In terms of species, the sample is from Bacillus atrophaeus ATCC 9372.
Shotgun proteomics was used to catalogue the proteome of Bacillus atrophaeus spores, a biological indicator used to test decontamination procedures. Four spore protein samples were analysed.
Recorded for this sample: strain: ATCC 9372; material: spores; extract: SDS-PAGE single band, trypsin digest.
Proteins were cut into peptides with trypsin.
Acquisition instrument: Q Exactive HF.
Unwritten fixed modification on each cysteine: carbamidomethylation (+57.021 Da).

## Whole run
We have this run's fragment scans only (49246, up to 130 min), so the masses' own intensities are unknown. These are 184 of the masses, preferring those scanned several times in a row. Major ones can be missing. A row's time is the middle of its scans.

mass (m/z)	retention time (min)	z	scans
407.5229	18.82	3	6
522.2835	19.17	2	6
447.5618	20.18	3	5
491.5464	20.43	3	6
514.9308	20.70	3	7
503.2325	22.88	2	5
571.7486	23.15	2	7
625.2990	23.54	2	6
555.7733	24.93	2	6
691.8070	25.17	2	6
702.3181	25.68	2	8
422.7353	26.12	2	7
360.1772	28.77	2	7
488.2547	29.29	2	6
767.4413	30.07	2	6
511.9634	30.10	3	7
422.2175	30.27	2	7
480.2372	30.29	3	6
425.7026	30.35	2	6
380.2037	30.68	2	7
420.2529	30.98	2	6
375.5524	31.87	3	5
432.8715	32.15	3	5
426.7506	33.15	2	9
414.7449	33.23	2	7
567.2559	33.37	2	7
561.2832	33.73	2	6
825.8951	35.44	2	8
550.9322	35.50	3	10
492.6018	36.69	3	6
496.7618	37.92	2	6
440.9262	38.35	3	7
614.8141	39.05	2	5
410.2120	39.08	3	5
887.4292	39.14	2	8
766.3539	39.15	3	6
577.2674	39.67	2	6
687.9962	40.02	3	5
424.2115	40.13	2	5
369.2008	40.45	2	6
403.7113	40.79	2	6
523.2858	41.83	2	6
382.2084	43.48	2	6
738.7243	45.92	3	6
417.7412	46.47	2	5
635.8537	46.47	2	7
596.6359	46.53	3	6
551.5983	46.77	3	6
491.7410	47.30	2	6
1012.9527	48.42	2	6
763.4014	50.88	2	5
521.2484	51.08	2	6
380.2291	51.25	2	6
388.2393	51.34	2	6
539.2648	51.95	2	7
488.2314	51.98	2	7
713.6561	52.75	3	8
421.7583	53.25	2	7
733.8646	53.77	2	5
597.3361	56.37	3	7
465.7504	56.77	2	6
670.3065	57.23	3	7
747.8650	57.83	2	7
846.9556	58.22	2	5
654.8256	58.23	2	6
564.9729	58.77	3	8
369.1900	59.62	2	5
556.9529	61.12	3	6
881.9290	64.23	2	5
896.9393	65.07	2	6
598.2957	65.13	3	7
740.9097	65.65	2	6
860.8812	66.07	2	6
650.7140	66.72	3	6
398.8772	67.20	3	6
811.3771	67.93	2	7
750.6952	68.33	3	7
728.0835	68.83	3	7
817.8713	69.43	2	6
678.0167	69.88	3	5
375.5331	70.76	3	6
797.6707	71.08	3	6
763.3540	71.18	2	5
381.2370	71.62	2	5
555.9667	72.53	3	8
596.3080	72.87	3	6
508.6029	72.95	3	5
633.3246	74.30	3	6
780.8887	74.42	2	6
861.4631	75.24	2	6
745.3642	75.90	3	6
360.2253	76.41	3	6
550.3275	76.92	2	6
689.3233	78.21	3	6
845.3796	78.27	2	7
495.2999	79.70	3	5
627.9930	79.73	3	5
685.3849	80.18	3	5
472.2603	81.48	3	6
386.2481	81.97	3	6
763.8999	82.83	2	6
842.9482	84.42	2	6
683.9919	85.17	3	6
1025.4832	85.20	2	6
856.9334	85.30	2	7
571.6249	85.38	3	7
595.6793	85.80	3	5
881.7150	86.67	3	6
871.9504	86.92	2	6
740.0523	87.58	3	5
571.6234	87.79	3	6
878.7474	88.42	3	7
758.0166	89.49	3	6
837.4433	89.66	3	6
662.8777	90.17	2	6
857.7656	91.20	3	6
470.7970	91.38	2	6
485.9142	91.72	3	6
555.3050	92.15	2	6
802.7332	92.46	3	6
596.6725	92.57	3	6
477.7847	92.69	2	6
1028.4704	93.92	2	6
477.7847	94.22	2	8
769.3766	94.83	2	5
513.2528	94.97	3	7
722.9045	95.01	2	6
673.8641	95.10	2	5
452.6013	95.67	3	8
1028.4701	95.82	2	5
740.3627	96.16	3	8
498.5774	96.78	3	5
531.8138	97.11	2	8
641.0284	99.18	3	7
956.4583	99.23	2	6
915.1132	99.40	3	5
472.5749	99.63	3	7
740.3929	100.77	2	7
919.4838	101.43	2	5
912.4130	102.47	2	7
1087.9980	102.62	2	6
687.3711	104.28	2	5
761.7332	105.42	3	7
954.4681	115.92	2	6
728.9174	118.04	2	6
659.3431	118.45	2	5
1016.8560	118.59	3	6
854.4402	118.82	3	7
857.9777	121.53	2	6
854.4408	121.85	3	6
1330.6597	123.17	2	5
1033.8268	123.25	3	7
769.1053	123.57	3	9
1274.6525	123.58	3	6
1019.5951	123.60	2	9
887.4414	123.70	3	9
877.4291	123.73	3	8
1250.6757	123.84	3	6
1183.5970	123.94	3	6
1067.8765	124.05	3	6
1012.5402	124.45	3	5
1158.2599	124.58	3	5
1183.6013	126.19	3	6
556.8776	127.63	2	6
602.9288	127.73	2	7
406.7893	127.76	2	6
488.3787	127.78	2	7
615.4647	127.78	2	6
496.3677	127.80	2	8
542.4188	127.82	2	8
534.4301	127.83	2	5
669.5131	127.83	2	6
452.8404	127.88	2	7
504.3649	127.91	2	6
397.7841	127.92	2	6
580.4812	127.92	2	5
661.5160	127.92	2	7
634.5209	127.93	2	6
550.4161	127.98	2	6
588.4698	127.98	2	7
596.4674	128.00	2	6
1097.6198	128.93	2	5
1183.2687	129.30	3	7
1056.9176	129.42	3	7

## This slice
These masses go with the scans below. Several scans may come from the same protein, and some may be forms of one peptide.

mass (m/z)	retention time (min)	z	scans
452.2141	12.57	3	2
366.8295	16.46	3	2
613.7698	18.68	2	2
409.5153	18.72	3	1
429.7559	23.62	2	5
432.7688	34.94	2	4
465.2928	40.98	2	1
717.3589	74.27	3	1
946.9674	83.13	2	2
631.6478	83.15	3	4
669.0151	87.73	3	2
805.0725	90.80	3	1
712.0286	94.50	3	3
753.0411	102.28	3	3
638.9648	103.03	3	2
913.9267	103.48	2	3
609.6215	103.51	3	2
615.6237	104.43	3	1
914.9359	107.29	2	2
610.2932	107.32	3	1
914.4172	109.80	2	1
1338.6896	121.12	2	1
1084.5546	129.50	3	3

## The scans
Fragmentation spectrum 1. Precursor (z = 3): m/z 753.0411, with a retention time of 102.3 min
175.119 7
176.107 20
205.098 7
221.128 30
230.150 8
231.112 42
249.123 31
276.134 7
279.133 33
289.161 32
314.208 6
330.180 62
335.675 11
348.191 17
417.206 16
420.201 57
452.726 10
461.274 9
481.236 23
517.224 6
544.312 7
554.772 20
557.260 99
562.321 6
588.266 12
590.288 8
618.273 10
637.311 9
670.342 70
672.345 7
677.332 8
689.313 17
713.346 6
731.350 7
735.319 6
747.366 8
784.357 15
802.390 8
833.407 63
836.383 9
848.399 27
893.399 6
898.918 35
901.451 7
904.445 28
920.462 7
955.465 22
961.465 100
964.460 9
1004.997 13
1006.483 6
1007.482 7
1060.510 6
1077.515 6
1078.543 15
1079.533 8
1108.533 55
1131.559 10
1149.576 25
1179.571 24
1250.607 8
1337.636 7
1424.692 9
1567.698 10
Peak annotations:
- y9, 961.465
- y5, 557.260
- y6, 670.342
- y7, 833.407
- b3-18, 330.180
- y4, 420.201
- y10, 1108.533
- b2-18, 231.112
- y17^2, 898.918
- y5^2, 279.133
- y3, 289.161
- b2, 249.123
- a2, 221.128
- y8, 904.445
- y16^2, 848.399
- b11, 1149.576
- y11, 1179.571
- y9^2, 481.236
- y18^2, 955.465
- y10^2, 554.772
- b3, 348.191
- y7^2, 417.206
- b10, 1078.543
- y15^2, 784.357
- y19^2, 1004.997
- y6^2, 335.675
- b11-18, 1131.559
- y8^2, 452.726
- y15, 1567.698
- y18^3, 637.311
- b4, 461.274
- b14, 1424.692
- precursor-17^3, 747.366
- b13^2, 677.332
- y11^2, 590.288
- int(TK), 230.150
- y12, 1250.607
- y13, 1337.636
- y1, 175.119
- b5-18, 544.312
- int(FG), 205.098
- int(AFG), 276.134
- b8, 920.462
- int(TVL), 314.208
- b5, 562.321
Best candidate: FTVLTKDDSAAFGAYLHMGGR
ID confidence: 99%
Other possibilities: none found
From: Elongation factor Ts (tsf, A0ABM5LWE4)

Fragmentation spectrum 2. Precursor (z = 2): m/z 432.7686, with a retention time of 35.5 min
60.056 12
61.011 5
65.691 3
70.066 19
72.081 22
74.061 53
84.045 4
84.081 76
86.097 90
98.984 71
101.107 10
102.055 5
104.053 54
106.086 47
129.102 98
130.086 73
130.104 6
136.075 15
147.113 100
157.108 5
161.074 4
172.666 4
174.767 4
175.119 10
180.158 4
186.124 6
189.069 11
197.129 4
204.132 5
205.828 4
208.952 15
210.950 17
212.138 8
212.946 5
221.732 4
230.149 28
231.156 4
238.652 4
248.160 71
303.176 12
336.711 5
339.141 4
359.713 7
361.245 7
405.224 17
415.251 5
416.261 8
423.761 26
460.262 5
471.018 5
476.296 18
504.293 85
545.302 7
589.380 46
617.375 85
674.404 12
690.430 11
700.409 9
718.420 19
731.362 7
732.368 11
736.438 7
Peak annotations:
- y1, 147.113
- y1-18, 129.102
- immonium L/I, 86.097
- b4, 504.293
- b5, 617.375
- immonium K-17, 84.081
- y1-17, 130.086
- y2, 248.160
- immonium T, 74.061
- a5, 589.380
- y2-18, 230.149
- precursor-18^2, 423.761
- immonium V, 72.081
- b6, 718.420
- a4, 476.296
- b3, 405.224
- a6, 690.430
- immonium K, 101.107
- b6-18, 700.409
- b6^2, 359.713
- y3, 361.245
- y1-18 13C, 130.104
- int(TVLT), 415.251
Best candidate: RFTVLTK
ID confidence: 90%
Other possibilities: none found
From: Elongation factor Ts (tsf, A0ABM5LWE4)
Probably mixed in: MGEELGAR (2+), giving y1 175.119, b2 189.069, y3 303.176, y4 416.261, y5 545.302, y7 731.362

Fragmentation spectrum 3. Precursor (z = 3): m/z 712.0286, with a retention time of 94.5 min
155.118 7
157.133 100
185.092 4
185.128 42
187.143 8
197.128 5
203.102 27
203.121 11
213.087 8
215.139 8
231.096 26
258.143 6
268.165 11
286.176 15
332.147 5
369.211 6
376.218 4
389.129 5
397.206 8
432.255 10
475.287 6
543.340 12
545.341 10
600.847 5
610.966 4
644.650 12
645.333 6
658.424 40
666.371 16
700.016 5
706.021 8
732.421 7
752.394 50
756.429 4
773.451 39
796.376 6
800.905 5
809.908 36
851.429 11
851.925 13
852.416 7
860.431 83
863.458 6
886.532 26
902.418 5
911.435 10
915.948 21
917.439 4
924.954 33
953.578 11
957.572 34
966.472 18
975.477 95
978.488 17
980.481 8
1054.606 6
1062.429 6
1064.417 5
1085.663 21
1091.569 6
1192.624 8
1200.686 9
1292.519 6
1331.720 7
Peak annotations:
- a2, 157.133
- y17^2, 975.477
- y15^2, 860.431
- y13^2, 752.394
- b2, 185.128
- y5, 658.424
- y6, 773.451
- y14^2, 809.908
- y8, 957.572
- y16^2, 924.954
- int(TE-28), 203.102
- y7, 886.532
- int(TE), 231.096
- y9, 1085.663
- y16-18^2, 915.948
- y17-18^2, 966.472
- y11^2, 666.371
- b3, 286.176
- y15-18^2 13C, 851.925
- y9^2, 543.340
- b3-18, 268.165
- y15-18^2, 851.429
- y3, 432.255
- y4, 545.341
- y10, 1200.686
- precursor-18^3, 706.021
- int(LT), 215.139
- b4-18, 397.206
- int(TE-18), 213.087
- int(LT-28), 187.143
- y2-18, 258.143
- int(TET), 332.147
- y14-18^2, 800.905
- int(TDGD), 389.129
- y10^2, 600.847
- int(LT-18), 197.128
- y6-17, 756.429
Best candidate: ALTETDGDMDKAIDLLREK
ID confidence: 99%
Other possibilities: none found
From: Elongation factor Ts (tsf, A0ABM5LWE4)
Probably mixed in: VMTLDMGTVVAGTK (2+), giving y4 376.218, y5 475.287, y8 732.421, y9 863.458, y10 978.488, y11 1091.569, y12 1192.624

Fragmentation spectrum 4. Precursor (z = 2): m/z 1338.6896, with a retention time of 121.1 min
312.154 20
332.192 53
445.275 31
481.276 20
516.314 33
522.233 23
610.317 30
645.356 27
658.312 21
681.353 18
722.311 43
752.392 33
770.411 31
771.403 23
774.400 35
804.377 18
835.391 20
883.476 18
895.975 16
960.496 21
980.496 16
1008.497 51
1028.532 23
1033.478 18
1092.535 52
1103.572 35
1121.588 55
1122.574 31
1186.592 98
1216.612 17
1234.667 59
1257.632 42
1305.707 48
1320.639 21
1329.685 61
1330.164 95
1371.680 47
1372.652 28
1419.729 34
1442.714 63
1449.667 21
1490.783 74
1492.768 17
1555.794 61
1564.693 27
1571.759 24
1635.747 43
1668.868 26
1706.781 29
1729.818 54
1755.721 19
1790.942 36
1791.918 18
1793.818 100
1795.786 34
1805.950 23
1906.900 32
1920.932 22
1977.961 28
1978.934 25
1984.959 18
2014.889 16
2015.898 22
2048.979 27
Peak annotations:
- y11, 1186.592
- precursor-17^2, 1330.164
- b14, 1490.783
- y14, 1442.714
- precursor-18^2, 1329.685
- y15, 1555.794
- b11, 1234.667
- b10, 1121.588
- y3, 332.192
- b9, 1008.497
- b12, 1305.707
- y13, 1371.680
- y12, 1257.632
- y21^2, 1103.572
- y7, 774.400
- b13, 1419.729
- y5, 516.314
- y4, 445.275
- y6, 645.356
- y16, 1668.868
- y17, 1805.950
- y9, 960.496
Best candidate: ELLDTLADHLLANAPESVEEALGQK
ID confidence: 99%
Other possibilities: none found
From: Elongation factor Ts (tsf, A0ABM5LWE4)

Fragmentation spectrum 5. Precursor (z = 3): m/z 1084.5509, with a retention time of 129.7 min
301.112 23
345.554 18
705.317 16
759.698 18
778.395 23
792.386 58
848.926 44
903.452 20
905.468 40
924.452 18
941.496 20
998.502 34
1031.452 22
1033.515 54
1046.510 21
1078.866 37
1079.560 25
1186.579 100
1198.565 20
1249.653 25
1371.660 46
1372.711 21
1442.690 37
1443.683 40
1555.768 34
Against scan 4, the neutral mass is about 575.27 Da heavier. Shared peaks include that scan's y11, y13, y14 and y15.
Peak annotations:
- y11, 1186.579
- b14^2, 792.386
- b19^2, 1033.515
- y13, 1371.660
- b15^2, 848.926
- b16^2, 905.468
- y14 13C, 1443.683
- y14, 1442.690
- precursor-17^3, 1078.866
- y15, 1555.768
- y15^2, 778.395
- b3, 301.112
- b9, 1046.510
- y17^2, 903.452
- b6, 705.317
Best candidate: NEGFKELLDTLADHLLANAPESVEEALGQK
ID confidence: 90%
Other possibilities: none found
From: Elongation factor Ts (tsf, A0ABM5LWE4)

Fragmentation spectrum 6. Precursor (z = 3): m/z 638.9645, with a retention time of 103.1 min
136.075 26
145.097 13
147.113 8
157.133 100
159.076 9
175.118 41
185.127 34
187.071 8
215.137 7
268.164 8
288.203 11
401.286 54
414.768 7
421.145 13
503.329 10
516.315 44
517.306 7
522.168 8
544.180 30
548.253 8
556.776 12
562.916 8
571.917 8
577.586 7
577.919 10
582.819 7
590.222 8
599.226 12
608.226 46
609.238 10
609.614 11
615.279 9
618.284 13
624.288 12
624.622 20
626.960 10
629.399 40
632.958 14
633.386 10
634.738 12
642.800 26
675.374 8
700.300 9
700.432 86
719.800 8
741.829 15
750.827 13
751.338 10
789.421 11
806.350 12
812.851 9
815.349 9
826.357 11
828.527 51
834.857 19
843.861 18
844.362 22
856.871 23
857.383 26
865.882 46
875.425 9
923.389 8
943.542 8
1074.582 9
Compared with scan 3, the neutral mass is about 219.19 Da lighter. Shared peaks include scan 3's b2. Moved by the same mass, divided by the ion's charge: that scan's y13^2 to 642.800 (y11^2 here), y15^2 to 750.827 (y13^2 here), y16^2 to 815.349 (y14^2 here), y17^2 to 865.882 (y15^2 here).
Peak annotations:
- a2, 157.133
- y6, 700.432
- y3, 401.286
- y7, 828.527
- b11^2, 608.226
- y15^2, 865.882
- y4, 516.315
- y1, 175.118
- y5, 629.399
- b2, 185.127
- y11^2, 642.800
- y15-17^2, 857.383
- y15-18^2, 856.871
- y13-18^2, 741.829
- precursor-18^3, 632.958
- y13^2, 750.827
- b11-18^2, 599.226
- b12-18^2, 634.738
- y14-18^2, 806.350
- y2, 288.203
- y15^3 13C, 577.919
- y14^2, 815.349
- y16^3, 615.279
- b13^2, 700.300
- y9, 1074.582
- y8, 943.542
- b3-18, 268.164
- int(LT), 215.137
- y15^3, 577.586
- y7^2, 414.768
Best candidate: ALTETDGDMDKAIDLLR + a calcium ion in place of two protons (+37.947 Da) (site open)
ID confidence: 90%
Other possibilities: none found
From: Elongation factor Ts (tsf, A0ABM5LWE4)

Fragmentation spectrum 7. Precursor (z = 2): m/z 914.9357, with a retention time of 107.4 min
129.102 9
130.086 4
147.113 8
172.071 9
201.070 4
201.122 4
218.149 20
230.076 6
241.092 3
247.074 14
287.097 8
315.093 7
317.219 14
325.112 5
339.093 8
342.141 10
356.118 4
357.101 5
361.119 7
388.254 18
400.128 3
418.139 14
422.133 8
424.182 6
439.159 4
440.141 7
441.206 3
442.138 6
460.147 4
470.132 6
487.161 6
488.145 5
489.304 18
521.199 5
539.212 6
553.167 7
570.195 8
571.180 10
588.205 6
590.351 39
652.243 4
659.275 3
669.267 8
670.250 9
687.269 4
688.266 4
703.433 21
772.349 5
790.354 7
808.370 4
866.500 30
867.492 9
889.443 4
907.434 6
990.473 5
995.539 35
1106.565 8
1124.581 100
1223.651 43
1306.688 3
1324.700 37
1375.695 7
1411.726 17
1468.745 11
Peak annotations:
- y10, 1124.581
- y11, 1223.651
- y6, 590.351
- y12, 1324.700
- y9, 995.539
- y8, 866.500
- y7, 703.433
- y2, 218.149
- y5, 489.304
- y4, 388.254
- y13, 1411.726
- b2, 247.074
- b4, 418.139
- y3, 317.219
- y14, 1468.745
- int(NG), 172.071
- y1-18, 129.102
- y10-18, 1106.565
- y1, 147.113
- int(DNG), 287.097
- b3, 361.119
- b5-18, 487.161
- int(DN), 230.076
- b6-18, 588.205
- b5-17, 488.145
- b7-17, 688.266
- y2-17, 201.122
- b7-18, 687.269
- y1-17, 130.086
- b4-18, 400.128
- y12-18, 1306.688
Best candidate: MDNGSTVEEYITTAVAK
ID confidence: 99%
Other possibilities: none found
From: Elongation factor Ts (tsf, A0ABM5LWE4)

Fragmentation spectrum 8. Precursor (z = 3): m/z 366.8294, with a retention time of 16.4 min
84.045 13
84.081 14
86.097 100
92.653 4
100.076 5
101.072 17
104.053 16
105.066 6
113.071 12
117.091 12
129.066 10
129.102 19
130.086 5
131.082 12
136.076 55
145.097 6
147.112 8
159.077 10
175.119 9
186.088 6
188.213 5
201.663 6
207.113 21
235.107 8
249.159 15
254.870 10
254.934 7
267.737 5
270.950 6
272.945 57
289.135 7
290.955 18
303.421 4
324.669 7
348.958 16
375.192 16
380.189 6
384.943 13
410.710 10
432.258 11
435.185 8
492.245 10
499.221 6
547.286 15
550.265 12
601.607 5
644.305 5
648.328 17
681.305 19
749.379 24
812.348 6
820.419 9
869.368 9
Peak annotations:
- y1-18, 129.102
- y5, 681.305
- immonium M, 104.053
- immonium K-17, 84.081
- a2, 131.082
- y4, 550.265
- b2, 159.077
- y7, 869.368
- y1, 147.112
- y7^2, 435.185
- y9^2, 499.221
- y6, 812.348
- y1-17, 130.086
Best candidate: TGAGMMDCKK
ID confidence: 99%
Other possibilities: none found
From: Elongation factor Ts (tsf, A0ABM5LWE4)

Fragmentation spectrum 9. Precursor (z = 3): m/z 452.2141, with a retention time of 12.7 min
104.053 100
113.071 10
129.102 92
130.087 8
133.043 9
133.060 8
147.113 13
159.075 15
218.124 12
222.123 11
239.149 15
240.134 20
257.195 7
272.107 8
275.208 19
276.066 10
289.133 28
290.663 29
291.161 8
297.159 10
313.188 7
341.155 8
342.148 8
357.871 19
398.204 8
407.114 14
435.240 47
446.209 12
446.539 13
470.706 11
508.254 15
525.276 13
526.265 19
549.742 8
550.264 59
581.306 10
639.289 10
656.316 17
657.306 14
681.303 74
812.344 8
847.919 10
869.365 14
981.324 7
Against scan 8, this peptide measures about 256.15 Da heavier. Recurring here: that scan's y1, y4, y5, y6 and y7.
Peak annotations:
- immonium M, 104.053
- y1-18, 129.102
- y5, 681.303
- y4, 550.264
- y3, 435.240
- int(CK), 289.133
- b2-17, 240.134
- y2, 275.208
- b6-17, 526.265
- b7-18, 656.316
- b2-18, 239.149
- int(TG), 159.075
- b7-17, 657.306
- y7, 869.365
- y1, 147.113
- b6-18, 525.276
- precursor-17^3, 446.539
- precursor-18^3, 446.209
- y3^2, 218.124
- y8^2, 470.706
- int(DC), 276.066
- immonium C(cam), 133.043
- y5^2, 341.155
- b4-17, 398.204
- y1-17, 130.087
- y10^2, 549.742
- y6, 812.344
- y2-18, 257.195
Best candidate: QKTGAGMMDCKK
ID confidence: 99%
Other possibilities: none found
From: Elongation factor Ts (tsf, A0ABM5LWE4)

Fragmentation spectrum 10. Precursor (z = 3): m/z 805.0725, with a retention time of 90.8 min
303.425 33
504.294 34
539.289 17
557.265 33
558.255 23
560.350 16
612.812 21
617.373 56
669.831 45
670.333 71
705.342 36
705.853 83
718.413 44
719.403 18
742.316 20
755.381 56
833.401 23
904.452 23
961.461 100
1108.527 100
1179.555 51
Against scan 1, the neutral mass is about 156.09 Da heavier. The peaks in common include that scan's y5, y6, y7, y8, y9, y10 and y11. Shifted by that mass, divided by the ion's charge: that scan's b3 to 504.294 (b4 here), b4 to 617.373 (b5 here), b5 to 718.413 (b6 here), b13^2 to 755.381 (b14^2 here).
Peak annotations:
- y10, 1108.527
- y9, 961.461
- y6, 670.333
- b14^2, 755.381
- b5, 617.373
- y11, 1179.555
- b6, 718.413
- b4, 504.294
- y5, 557.265
- y8, 904.452
- y7, 833.401
Best candidate: RFTVLTKDDSAAFGAYLHMGGR
ID confidence: 90%
Other possibilities: none found
From: Elongation factor Ts (tsf, A0ABM5LWE4)

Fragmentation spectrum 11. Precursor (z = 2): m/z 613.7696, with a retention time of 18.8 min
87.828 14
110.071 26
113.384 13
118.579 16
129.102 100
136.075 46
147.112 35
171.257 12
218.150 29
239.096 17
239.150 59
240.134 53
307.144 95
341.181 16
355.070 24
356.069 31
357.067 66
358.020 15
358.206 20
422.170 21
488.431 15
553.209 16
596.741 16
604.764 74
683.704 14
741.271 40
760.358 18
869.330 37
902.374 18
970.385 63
Relative to scan 9, this peptide measures about 128.10 Da lighter. Shared peaks include scan 9's y1. Shifted by that mass: that scan's y3 to 307.144 (y2 here), y4 to 422.170 (y3 here), y5 to 553.209 (y4 here), y7 to 741.271 (y6 here).
Peak annotations:
- y1-18, 129.102
- y2, 307.144
- precursor-18^2, 604.764
- y9, 970.385
- b2-18, 239.150
- b2-17, 240.134
- y6, 741.271
- y8, 869.330
- y1, 147.112
- y3, 422.170
- b3, 358.206
- b9-18, 902.374
- b3-17, 341.181
- y4, 553.209
Best candidate: QKTGAGMMDCK
ID confidence: 99%
Other possibilities: none found
From: Elongation factor Ts (tsf, A0ABM5LWE4)

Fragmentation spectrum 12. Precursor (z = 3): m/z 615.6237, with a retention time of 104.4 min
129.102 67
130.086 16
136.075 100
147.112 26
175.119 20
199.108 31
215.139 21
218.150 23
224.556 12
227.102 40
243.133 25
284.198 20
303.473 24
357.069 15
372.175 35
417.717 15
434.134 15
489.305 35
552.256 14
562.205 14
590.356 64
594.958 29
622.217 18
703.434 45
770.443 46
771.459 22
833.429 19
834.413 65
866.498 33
Against scan 7, this peptide measures about 15.99 Da heavier. Shared peaks include scan 7's y1, y2, y5, y6, y7 and y8. Shifted by that mass: scan 7's b4 to 434.134.
Peak annotations:
- immonium Y, 136.075
- y1-18, 129.102
- y6, 590.356
- y7, 703.434
- y5, 489.305
- y8, 866.498
- y1, 147.112
- y2, 218.150
- int(IT), 215.139
- b6, 622.217
- y1-17, 130.086
- b4, 434.134
Best candidate: M[Oxidation]DNGSTVEEYITTAVAK
ID confidence: 99%
Other possibilities: none found
From: Elongation factor Ts (tsf, A0ABM5LWE4)

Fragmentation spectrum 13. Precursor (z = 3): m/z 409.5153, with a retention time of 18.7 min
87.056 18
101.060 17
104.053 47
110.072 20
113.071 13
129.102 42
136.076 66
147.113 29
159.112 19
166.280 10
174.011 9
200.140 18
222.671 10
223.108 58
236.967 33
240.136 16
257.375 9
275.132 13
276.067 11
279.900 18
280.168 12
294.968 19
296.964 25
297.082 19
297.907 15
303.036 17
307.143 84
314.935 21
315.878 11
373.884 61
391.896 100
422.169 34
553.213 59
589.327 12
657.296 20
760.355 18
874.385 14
Same neutral mass as scan 11, at another charge and at about the same time. The peaks in common include that scan's y1, y2, y3 and y4.
Peak annotations:
- y2, 307.143
- y4, 553.213
- immonium M, 104.053
- y1-18, 129.102
- y3, 422.169
- y1, 147.113
- b7-17, 657.296
- b2-17, 240.136
Best candidate: QKTGAGMMDCK
ID confidence: 90%
Other possibilities: none found
From: Elongation factor Ts (tsf, A0ABM5LWE4)

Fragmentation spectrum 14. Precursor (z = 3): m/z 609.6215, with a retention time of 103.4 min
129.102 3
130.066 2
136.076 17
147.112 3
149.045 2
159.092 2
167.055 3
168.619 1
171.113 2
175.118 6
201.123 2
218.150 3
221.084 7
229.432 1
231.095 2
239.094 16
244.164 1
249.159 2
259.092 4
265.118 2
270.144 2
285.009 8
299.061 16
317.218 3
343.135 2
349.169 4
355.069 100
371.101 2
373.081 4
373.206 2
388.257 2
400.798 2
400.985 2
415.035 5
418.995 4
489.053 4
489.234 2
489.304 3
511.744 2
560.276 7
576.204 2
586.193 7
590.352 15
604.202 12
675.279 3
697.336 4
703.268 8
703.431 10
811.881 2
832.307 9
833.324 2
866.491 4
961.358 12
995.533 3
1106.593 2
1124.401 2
Peak annotations:
- immonium Y, 136.076
- y6, 590.352
- b9, 961.358
- b6, 604.202
- y7, 703.431
- b8, 832.307
- b7, 703.268
- b6-18, 586.193
- y8, 866.491
- y1-18, 129.102
- y9, 995.533
- y2, 218.150
- y1, 147.112
- y5, 489.304
- y3, 317.218
- b10, 1124.401
- a6, 576.204
- y2-17, 201.123
- y10-18, 1106.593
- y4, 388.257
- int(TTAV), 373.206
Best candidate: M[Oxidation]D[Dehydrated]NGSTVEEYITTAVAK
ID confidence: 40%
Other possibilities: M[Oxidation]DNGS[Dehydrated]TVEEYITTAVAK (25%); M[Oxidation]DNGST[Dehydrated]VEEYITTAVAK (25%); other (10%)
From: Elongation factor Ts (tsf, A0ABM5LWE4)

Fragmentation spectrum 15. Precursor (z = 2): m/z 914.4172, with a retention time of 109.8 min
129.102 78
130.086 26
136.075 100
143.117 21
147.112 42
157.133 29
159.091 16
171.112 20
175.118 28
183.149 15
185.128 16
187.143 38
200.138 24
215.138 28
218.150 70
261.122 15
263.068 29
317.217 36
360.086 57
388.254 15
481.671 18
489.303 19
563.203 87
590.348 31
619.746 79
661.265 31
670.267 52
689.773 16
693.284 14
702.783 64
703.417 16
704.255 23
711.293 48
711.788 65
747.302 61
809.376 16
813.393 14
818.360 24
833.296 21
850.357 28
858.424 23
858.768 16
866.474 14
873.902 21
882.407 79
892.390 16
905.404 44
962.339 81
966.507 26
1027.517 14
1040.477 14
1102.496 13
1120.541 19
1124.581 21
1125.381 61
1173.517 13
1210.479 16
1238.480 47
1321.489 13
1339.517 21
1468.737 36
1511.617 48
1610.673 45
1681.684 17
Against scan 12, the neutral mass is about 17.03 Da lighter. Recurring here: that scan's y1, y2, y5 and y6.
Peak annotations:
- immonium Y, 136.075
- b9, 962.339
- y1-18, 129.102
- y2, 218.150
- b3, 360.086
- b14, 1511.617
- b11, 1238.480
- b15, 1610.673
- precursor-18^2, 905.404
- y1, 147.112
- y14, 1468.737
- y3, 317.217
- y6, 590.348
- b2, 263.068
- y1-17, 130.086
- y2-18, 200.138
- b7, 704.255
- y10, 1124.581
- b12, 1339.517
- b8, 833.296
- y5, 489.303
- y4, 388.254
Best candidate: M[Oxidation]DN[Ammonia-loss]GSTVEEYITTAVAK
ID confidence: 90%
Other possibilities: none found
From: Elongation factor Ts (tsf, A0ABM5LWE4)

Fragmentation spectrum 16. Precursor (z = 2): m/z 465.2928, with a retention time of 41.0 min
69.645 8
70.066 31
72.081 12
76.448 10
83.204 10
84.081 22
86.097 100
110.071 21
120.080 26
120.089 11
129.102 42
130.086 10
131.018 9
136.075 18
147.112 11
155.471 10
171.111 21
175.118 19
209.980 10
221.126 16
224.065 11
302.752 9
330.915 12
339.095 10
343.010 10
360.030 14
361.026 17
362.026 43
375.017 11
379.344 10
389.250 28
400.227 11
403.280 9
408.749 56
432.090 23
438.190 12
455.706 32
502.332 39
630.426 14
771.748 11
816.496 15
Peak annotations:
- immonium L/I, 86.097
- y7^2, 408.749
- y4, 502.332
- y3, 389.250
- immonium K-17, 84.081
- b2, 171.111
- y1, 175.118
- y7, 816.496
- y5, 630.426
Best candidate: IGEKITLR
ID confidence: 99%
Other possibilities: none found
From: Elongation factor Ts (tsf, A0ABM5LWE4)

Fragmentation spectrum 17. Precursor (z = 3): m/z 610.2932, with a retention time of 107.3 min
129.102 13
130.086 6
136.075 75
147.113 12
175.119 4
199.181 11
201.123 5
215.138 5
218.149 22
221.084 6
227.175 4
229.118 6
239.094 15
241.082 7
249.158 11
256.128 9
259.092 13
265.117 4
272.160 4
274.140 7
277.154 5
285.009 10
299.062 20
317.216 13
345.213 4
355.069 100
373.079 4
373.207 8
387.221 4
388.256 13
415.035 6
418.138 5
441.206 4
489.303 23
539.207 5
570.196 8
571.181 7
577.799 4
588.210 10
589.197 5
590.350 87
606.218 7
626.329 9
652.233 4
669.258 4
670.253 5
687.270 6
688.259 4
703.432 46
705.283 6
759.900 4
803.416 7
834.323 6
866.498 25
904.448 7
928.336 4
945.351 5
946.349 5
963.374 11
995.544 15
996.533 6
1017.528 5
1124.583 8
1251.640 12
The same neutral mass as scan 7, at another charge and at about the same time. Recurring here: that scan's y3, y4, y5, y6, y7, y8, y9 and y10.
Peak annotations:
- y6, 590.350
- immonium Y, 136.075
- y7, 703.432
- y8, 866.498
- y5, 489.303
- y2, 218.149
- y9, 995.544
- y3, 317.216
- y4, 388.256
- y1-18, 129.102
- int(EE), 259.092
- y1, 147.113
- int(YI-28), 249.158
- b9, 963.374
- b6-18, 588.210
- int(TTA-18), 256.128
- int(TTAV), 373.207
- y10, 1124.583
- int(TTA), 274.140
- int(EE-18), 241.082
- b6, 606.218
- y1-17, 130.086
- b8, 834.323
- int(VE), 229.118
- b7-18, 687.270
- b7, 705.283
- b9-17, 946.349
- b6-17, 589.197
- b9-18, 945.351
- y2-17, 201.123
- b4, 418.138
- int(IT), 215.138
- int(YI), 277.154
- b7-17, 688.259
- int(TAV), 272.160
- int(ITTA), 387.221
Best candidate: MDNGSTVEEYITTAVAK
ID confidence: 99%
Other possibilities: none found
From: Elongation factor Ts (tsf, A0ABM5LWE4)

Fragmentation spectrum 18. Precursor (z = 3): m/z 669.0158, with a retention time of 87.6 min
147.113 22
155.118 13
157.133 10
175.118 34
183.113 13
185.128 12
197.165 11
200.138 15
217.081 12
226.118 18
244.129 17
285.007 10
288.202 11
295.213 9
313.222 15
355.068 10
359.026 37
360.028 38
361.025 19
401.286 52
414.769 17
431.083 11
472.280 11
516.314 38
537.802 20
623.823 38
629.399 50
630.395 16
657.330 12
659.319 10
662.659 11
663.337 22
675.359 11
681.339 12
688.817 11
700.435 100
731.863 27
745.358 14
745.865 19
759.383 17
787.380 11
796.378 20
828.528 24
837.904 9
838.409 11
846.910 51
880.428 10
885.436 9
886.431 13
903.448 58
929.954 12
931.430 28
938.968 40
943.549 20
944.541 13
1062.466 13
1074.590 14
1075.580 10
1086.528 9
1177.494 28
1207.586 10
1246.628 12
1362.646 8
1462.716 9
Compared with scan 6, this peptide measures about 90.15 Da heavier. Recurring here: scan 6's y3, y4, y5, y6, y7, y7^2, y8 and y9.
Peak annotations:
- y6, 700.435
- y16^2, 903.448
- y3, 401.286
- y15^2, 846.910
- y5, 629.399
- y17^2, 938.968
- y11^2, 623.823
- y4, 516.314
- y1, 175.118
- b9, 931.430
- b11, 1177.494
- y13^2, 731.863
- y7, 828.528
- precursor-17^3, 663.337
- y8, 943.549
- y9^2, 537.802
- y14^2, 796.378
- b14^2 13C, 745.865
- int(DK), 244.129
- y7^2, 414.769
- b7, 759.383
- b3, 313.222
- b2, 200.138
- y9, 1074.590
- b14^2, 745.358
- b10, 1062.466
- b2-17, 183.113
- y11, 1246.628
- y12^2, 681.339
- y17-18^2, 929.954
- int(AL), 185.128
- int(TD), 217.081
- y15-17^2, 838.409
- y14-18^2, 787.380
- y8^2, 472.280
- y2, 288.202
- b13^2, 688.817
- int(AL-28), 157.133
- b3-18, 295.213
- y15-18^2, 837.904
- y13, 1462.716
Best candidate: KALTETDGDMDKAIDLLR
ID confidence: 99%
Other possibilities: none found
From: Elongation factor Ts (tsf, A0ABM5LWE4)

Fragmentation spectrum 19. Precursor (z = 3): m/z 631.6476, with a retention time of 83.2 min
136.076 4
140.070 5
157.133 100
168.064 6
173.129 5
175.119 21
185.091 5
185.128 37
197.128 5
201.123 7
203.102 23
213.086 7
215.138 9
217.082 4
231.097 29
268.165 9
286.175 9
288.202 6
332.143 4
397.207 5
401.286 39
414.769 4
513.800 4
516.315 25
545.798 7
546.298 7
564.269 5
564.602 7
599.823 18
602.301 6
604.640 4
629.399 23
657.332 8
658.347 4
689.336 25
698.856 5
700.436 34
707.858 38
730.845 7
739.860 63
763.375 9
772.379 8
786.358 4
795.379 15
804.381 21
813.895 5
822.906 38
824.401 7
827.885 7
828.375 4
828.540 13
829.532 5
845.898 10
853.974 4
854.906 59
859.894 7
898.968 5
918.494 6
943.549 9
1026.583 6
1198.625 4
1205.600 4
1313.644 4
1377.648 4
Relative to scan 6, this peptide measures about 21.95 Da lighter. Recurring here: that scan's y2, y3, y4, y5, y6, y7, y7^2 and y8. Moved by the same mass, divided by the ion's charge: that scan's y13^2 to 739.860, y14^2 to 804.381, y15^2 to 854.906.
Peak annotations:
- a2, 157.133
- y13^2, 739.860
- y15^2, 854.906
- y3, 401.286
- y15-64^2, 822.906
- y13-64^2, 707.858
- b2, 185.128
- y6, 700.436
- int(TE), 231.097
- y12^2, 689.336
- y4, 516.315
- int(TE-28), 203.102
- y5, 629.399
- y14^2, 804.381
- y1, 175.119
- y14-18^2, 795.379
- y7, 828.540
- y15-18^2, 845.898
- b3-18, 268.165
- b3, 286.175
- y8, 943.549
- int(LT), 215.138
- y14-64^2, 772.379
- y9^2 13C, 546.298
- y9^2, 545.798
- y13-18^2, 730.845
- int(TE-18), 213.086
- y2, 288.202
- int(LT-18), 197.128
- b4-18, 397.207
- int(TD), 217.082
- y12, 1377.648
- int(TET), 332.143
- y7^2, 414.769
- y10, 1205.600
- y9-64^2, 513.800
Best candidate: ALTETDGDM[Oxidation]DKAIDLLR
ID confidence: 99%
Other possibilities: none found
From: Elongation factor Ts (tsf, A0ABM5LWE4)

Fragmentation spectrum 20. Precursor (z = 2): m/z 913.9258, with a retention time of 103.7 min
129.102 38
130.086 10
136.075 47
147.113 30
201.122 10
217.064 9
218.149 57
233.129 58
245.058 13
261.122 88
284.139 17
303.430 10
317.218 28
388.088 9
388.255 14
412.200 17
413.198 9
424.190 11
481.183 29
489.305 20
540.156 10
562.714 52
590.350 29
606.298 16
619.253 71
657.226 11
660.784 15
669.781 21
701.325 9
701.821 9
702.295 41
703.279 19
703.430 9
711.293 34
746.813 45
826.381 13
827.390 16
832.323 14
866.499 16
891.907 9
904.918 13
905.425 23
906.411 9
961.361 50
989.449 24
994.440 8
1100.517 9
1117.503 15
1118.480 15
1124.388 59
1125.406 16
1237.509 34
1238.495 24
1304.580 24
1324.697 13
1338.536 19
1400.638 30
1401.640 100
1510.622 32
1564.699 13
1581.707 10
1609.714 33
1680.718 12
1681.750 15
Against scan 12, the neutral mass is about 18.01 Da lighter. Recurring here: that scan's y1, y2, y5, y6, y7 and y8.
Peak annotations:
- y2, 218.149
- b9, 961.361
- immonium Y, 136.075
- y1-18, 129.102
- b11, 1237.509
- b15, 1609.714
- b14, 1510.622
- y1, 147.113
- y6, 590.350
- y3, 317.218
- precursor-17^2, 905.425
- y5, 489.305
- b7, 703.279
- b12, 1338.536
- y8, 866.499
- b8, 832.323
- y4, 388.255
- precursor-18^2, 904.918
- b2, 245.058
- y12, 1324.697
- b16, 1680.718
- a15, 1581.707
- y1-17, 130.086
- y2-17, 201.122
- y7, 703.430
- a2, 217.064
Best candidate: M[Oxidation]D[Dehydrated]NGSTVEEYITTAVAK
ID confidence: 80%
Other possibilities: M[Oxidation]DNGS[Dehydrated]TVEEYITTAVAK (5%)
From: Elongation factor Ts (tsf, A0ABM5LWE4)

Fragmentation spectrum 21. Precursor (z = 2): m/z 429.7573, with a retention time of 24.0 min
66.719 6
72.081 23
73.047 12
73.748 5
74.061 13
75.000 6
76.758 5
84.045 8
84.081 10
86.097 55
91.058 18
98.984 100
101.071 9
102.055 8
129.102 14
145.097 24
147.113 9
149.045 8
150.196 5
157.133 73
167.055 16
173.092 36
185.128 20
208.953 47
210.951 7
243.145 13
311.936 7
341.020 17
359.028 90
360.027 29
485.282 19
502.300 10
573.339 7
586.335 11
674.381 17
Peak annotations:
- a2, 157.133
- immonium L/I, 86.097
- immonium V, 72.081
- b2, 185.128
- y6, 674.381
- y1-18, 129.102
- immonium T, 74.061
- y4, 502.300
- immonium K-17, 84.081
- y1, 147.113
- immonium Q, 101.071
- immonium Q-17, 84.045
- y5, 573.339
Best candidate: AITAQQVK
ID confidence: 99%
Other possibilities: none found
From: Elongation factor Ts (tsf, A0ABM5LWE4)

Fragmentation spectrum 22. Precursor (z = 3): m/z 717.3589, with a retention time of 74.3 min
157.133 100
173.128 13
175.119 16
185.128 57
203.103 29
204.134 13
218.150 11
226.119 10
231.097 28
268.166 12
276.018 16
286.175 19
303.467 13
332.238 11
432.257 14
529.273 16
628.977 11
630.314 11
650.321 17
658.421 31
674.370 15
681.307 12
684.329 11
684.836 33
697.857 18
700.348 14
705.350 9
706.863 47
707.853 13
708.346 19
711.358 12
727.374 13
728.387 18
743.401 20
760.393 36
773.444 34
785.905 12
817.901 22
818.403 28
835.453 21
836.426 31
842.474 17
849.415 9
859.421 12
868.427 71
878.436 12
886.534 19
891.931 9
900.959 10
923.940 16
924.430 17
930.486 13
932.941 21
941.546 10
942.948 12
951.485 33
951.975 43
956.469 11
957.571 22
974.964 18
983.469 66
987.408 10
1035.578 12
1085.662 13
Against scan 3, this peptide measures about 15.99 Da heavier. The peaks in common include scan 3's b2, b3, y3, y5, y6, y7, y8 and y9. Shifted by that mass, divided by the ion's charge: scan 3's y11^2 to 674.370, y13^2 to 760.393, y14^2 to 817.901, y15^2 to 868.427, y16^2 to 932.941.
Peak annotations:
- a2, 157.133
- y15^2, 868.427
- y17^2, 983.469
- b2, 185.128
- y13^2, 760.393
- y6, 773.444
- y5, 658.421
- y15-64^2, 836.426
- int(TE-28), 203.103
- int(TE), 231.097
- y14^2 13C, 818.403
- y14^2, 817.901
- y8, 957.571
- y16^2, 932.941
- b3, 286.175
- y7, 886.534
- y13-64^2, 728.387
- y17-17^2, 974.964
- y16-17^2, 924.430
- y16-18^2, 923.940
- y11^2, 674.370
- y3, 432.257
- y9, 1085.662
- b3-18, 268.166
- y14-64^2, 785.905
- y15-18^2, 859.421
- precursor-18^3, 711.358
Best candidate: ALTETDGDM[Oxidation]DKAIDLLREK
ID confidence: 99%
Other possibilities: none found
From: Elongation factor Ts (tsf, A0ABM5LWE4)
Probably mixed in: AYGAEVVLTPGAER (2+), giving y1 175.119, y5 529.273, y6 630.314, y7 743.401, y8 842.474

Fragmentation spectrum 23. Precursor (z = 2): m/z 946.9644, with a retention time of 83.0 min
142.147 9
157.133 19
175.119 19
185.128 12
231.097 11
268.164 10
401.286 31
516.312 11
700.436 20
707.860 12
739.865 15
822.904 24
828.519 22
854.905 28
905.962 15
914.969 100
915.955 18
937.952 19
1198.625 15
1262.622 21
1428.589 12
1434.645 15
The same neutral mass as scan 19, in a different charge state and at about the same time. Recurring here: scan 19's b2, y1, y3, y4, y6, y13^2 and y15^2.
Peak annotations:
- precursor-64^2, 914.969
- y3, 401.286
- y15^2, 854.905
- y15-64^2, 822.904
- y6, 700.436
- precursor-18^2, 937.952
- a2, 157.133
- y1, 175.119
- y13^2, 739.865
- b2, 185.128
- y13-64^2, 707.860
- y4, 516.312
- int(TE), 231.097
- b3-18, 268.164
Best candidate: ALTETDGDM[Oxidation]DKAIDLLR
ID confidence: 99%
Other possibilities: none found
From: Elongation factor Ts (tsf, A0ABM5LWE4)

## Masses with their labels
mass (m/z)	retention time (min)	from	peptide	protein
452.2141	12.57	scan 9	QKTGAGMMDCKK	tsf
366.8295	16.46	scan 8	TGAGMMDCKK	tsf
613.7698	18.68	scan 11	QKTGAGMMDCK	tsf
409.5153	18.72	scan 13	QKTGAGMMDCK	tsf
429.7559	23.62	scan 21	AITAQQVK	tsf
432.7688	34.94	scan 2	RFTVLTK	tsf
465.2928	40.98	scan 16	IGEKITLR	tsf
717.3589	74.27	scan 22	ALTETDGDM[Oxidation]DKAIDLLREK	tsf
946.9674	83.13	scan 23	ALTETDGDM[Oxidation]DKAIDLLR	tsf
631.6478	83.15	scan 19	ALTETDGDM[Oxidation]DKAIDLLR	tsf
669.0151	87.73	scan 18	KALTETDGDMDKAIDLLR	tsf
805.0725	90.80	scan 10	RFTVLTKDDSAAFGAYLHMGGR	tsf
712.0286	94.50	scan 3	ALTETDGDMDKAIDLLREK	tsf
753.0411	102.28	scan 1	FTVLTKDDSAAFGAYLHMGGR	tsf
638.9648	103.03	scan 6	ALTETDGDMDKAIDLLR plus a calcium ion in place of two protons (+37.947 Da), site not determined	tsf
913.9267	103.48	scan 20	M[Oxidation]D[Dehydrated]NGSTVEEYITTAVAK (site uncertain)	tsf
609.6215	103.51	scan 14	M[Oxidation]D[Dehydrated]NGSTVEEYITTAVAK (site uncertain)	tsf
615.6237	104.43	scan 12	M[Oxidation]DNGSTVEEYITTAVAK	tsf
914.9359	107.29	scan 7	MDNGSTVEEYITTAVAK	tsf
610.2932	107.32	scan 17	MDNGSTVEEYITTAVAK	tsf
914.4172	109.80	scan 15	M[Oxidation]DN[Ammonia-loss]GSTVEEYITTAVAK	tsf
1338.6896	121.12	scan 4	ELLDTLADHLLANAPESVEEALGQK	tsf
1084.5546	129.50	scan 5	NEGFKELLDTLADHLLANAPESVEEALGQK	tsf

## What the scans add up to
- Scans 1, 2, 3, 4, 5, 6, 7, 8, 9, 10, 11, 12, 13, 14, 15, 16, 17, 18, 19, 20, 21, 22 and 23: 14 peptides of Elongation factor Ts (tsf, A0ABM5LWE4). These scans cover residues 2-9, 13-43 and 85-161 of its 293 residues.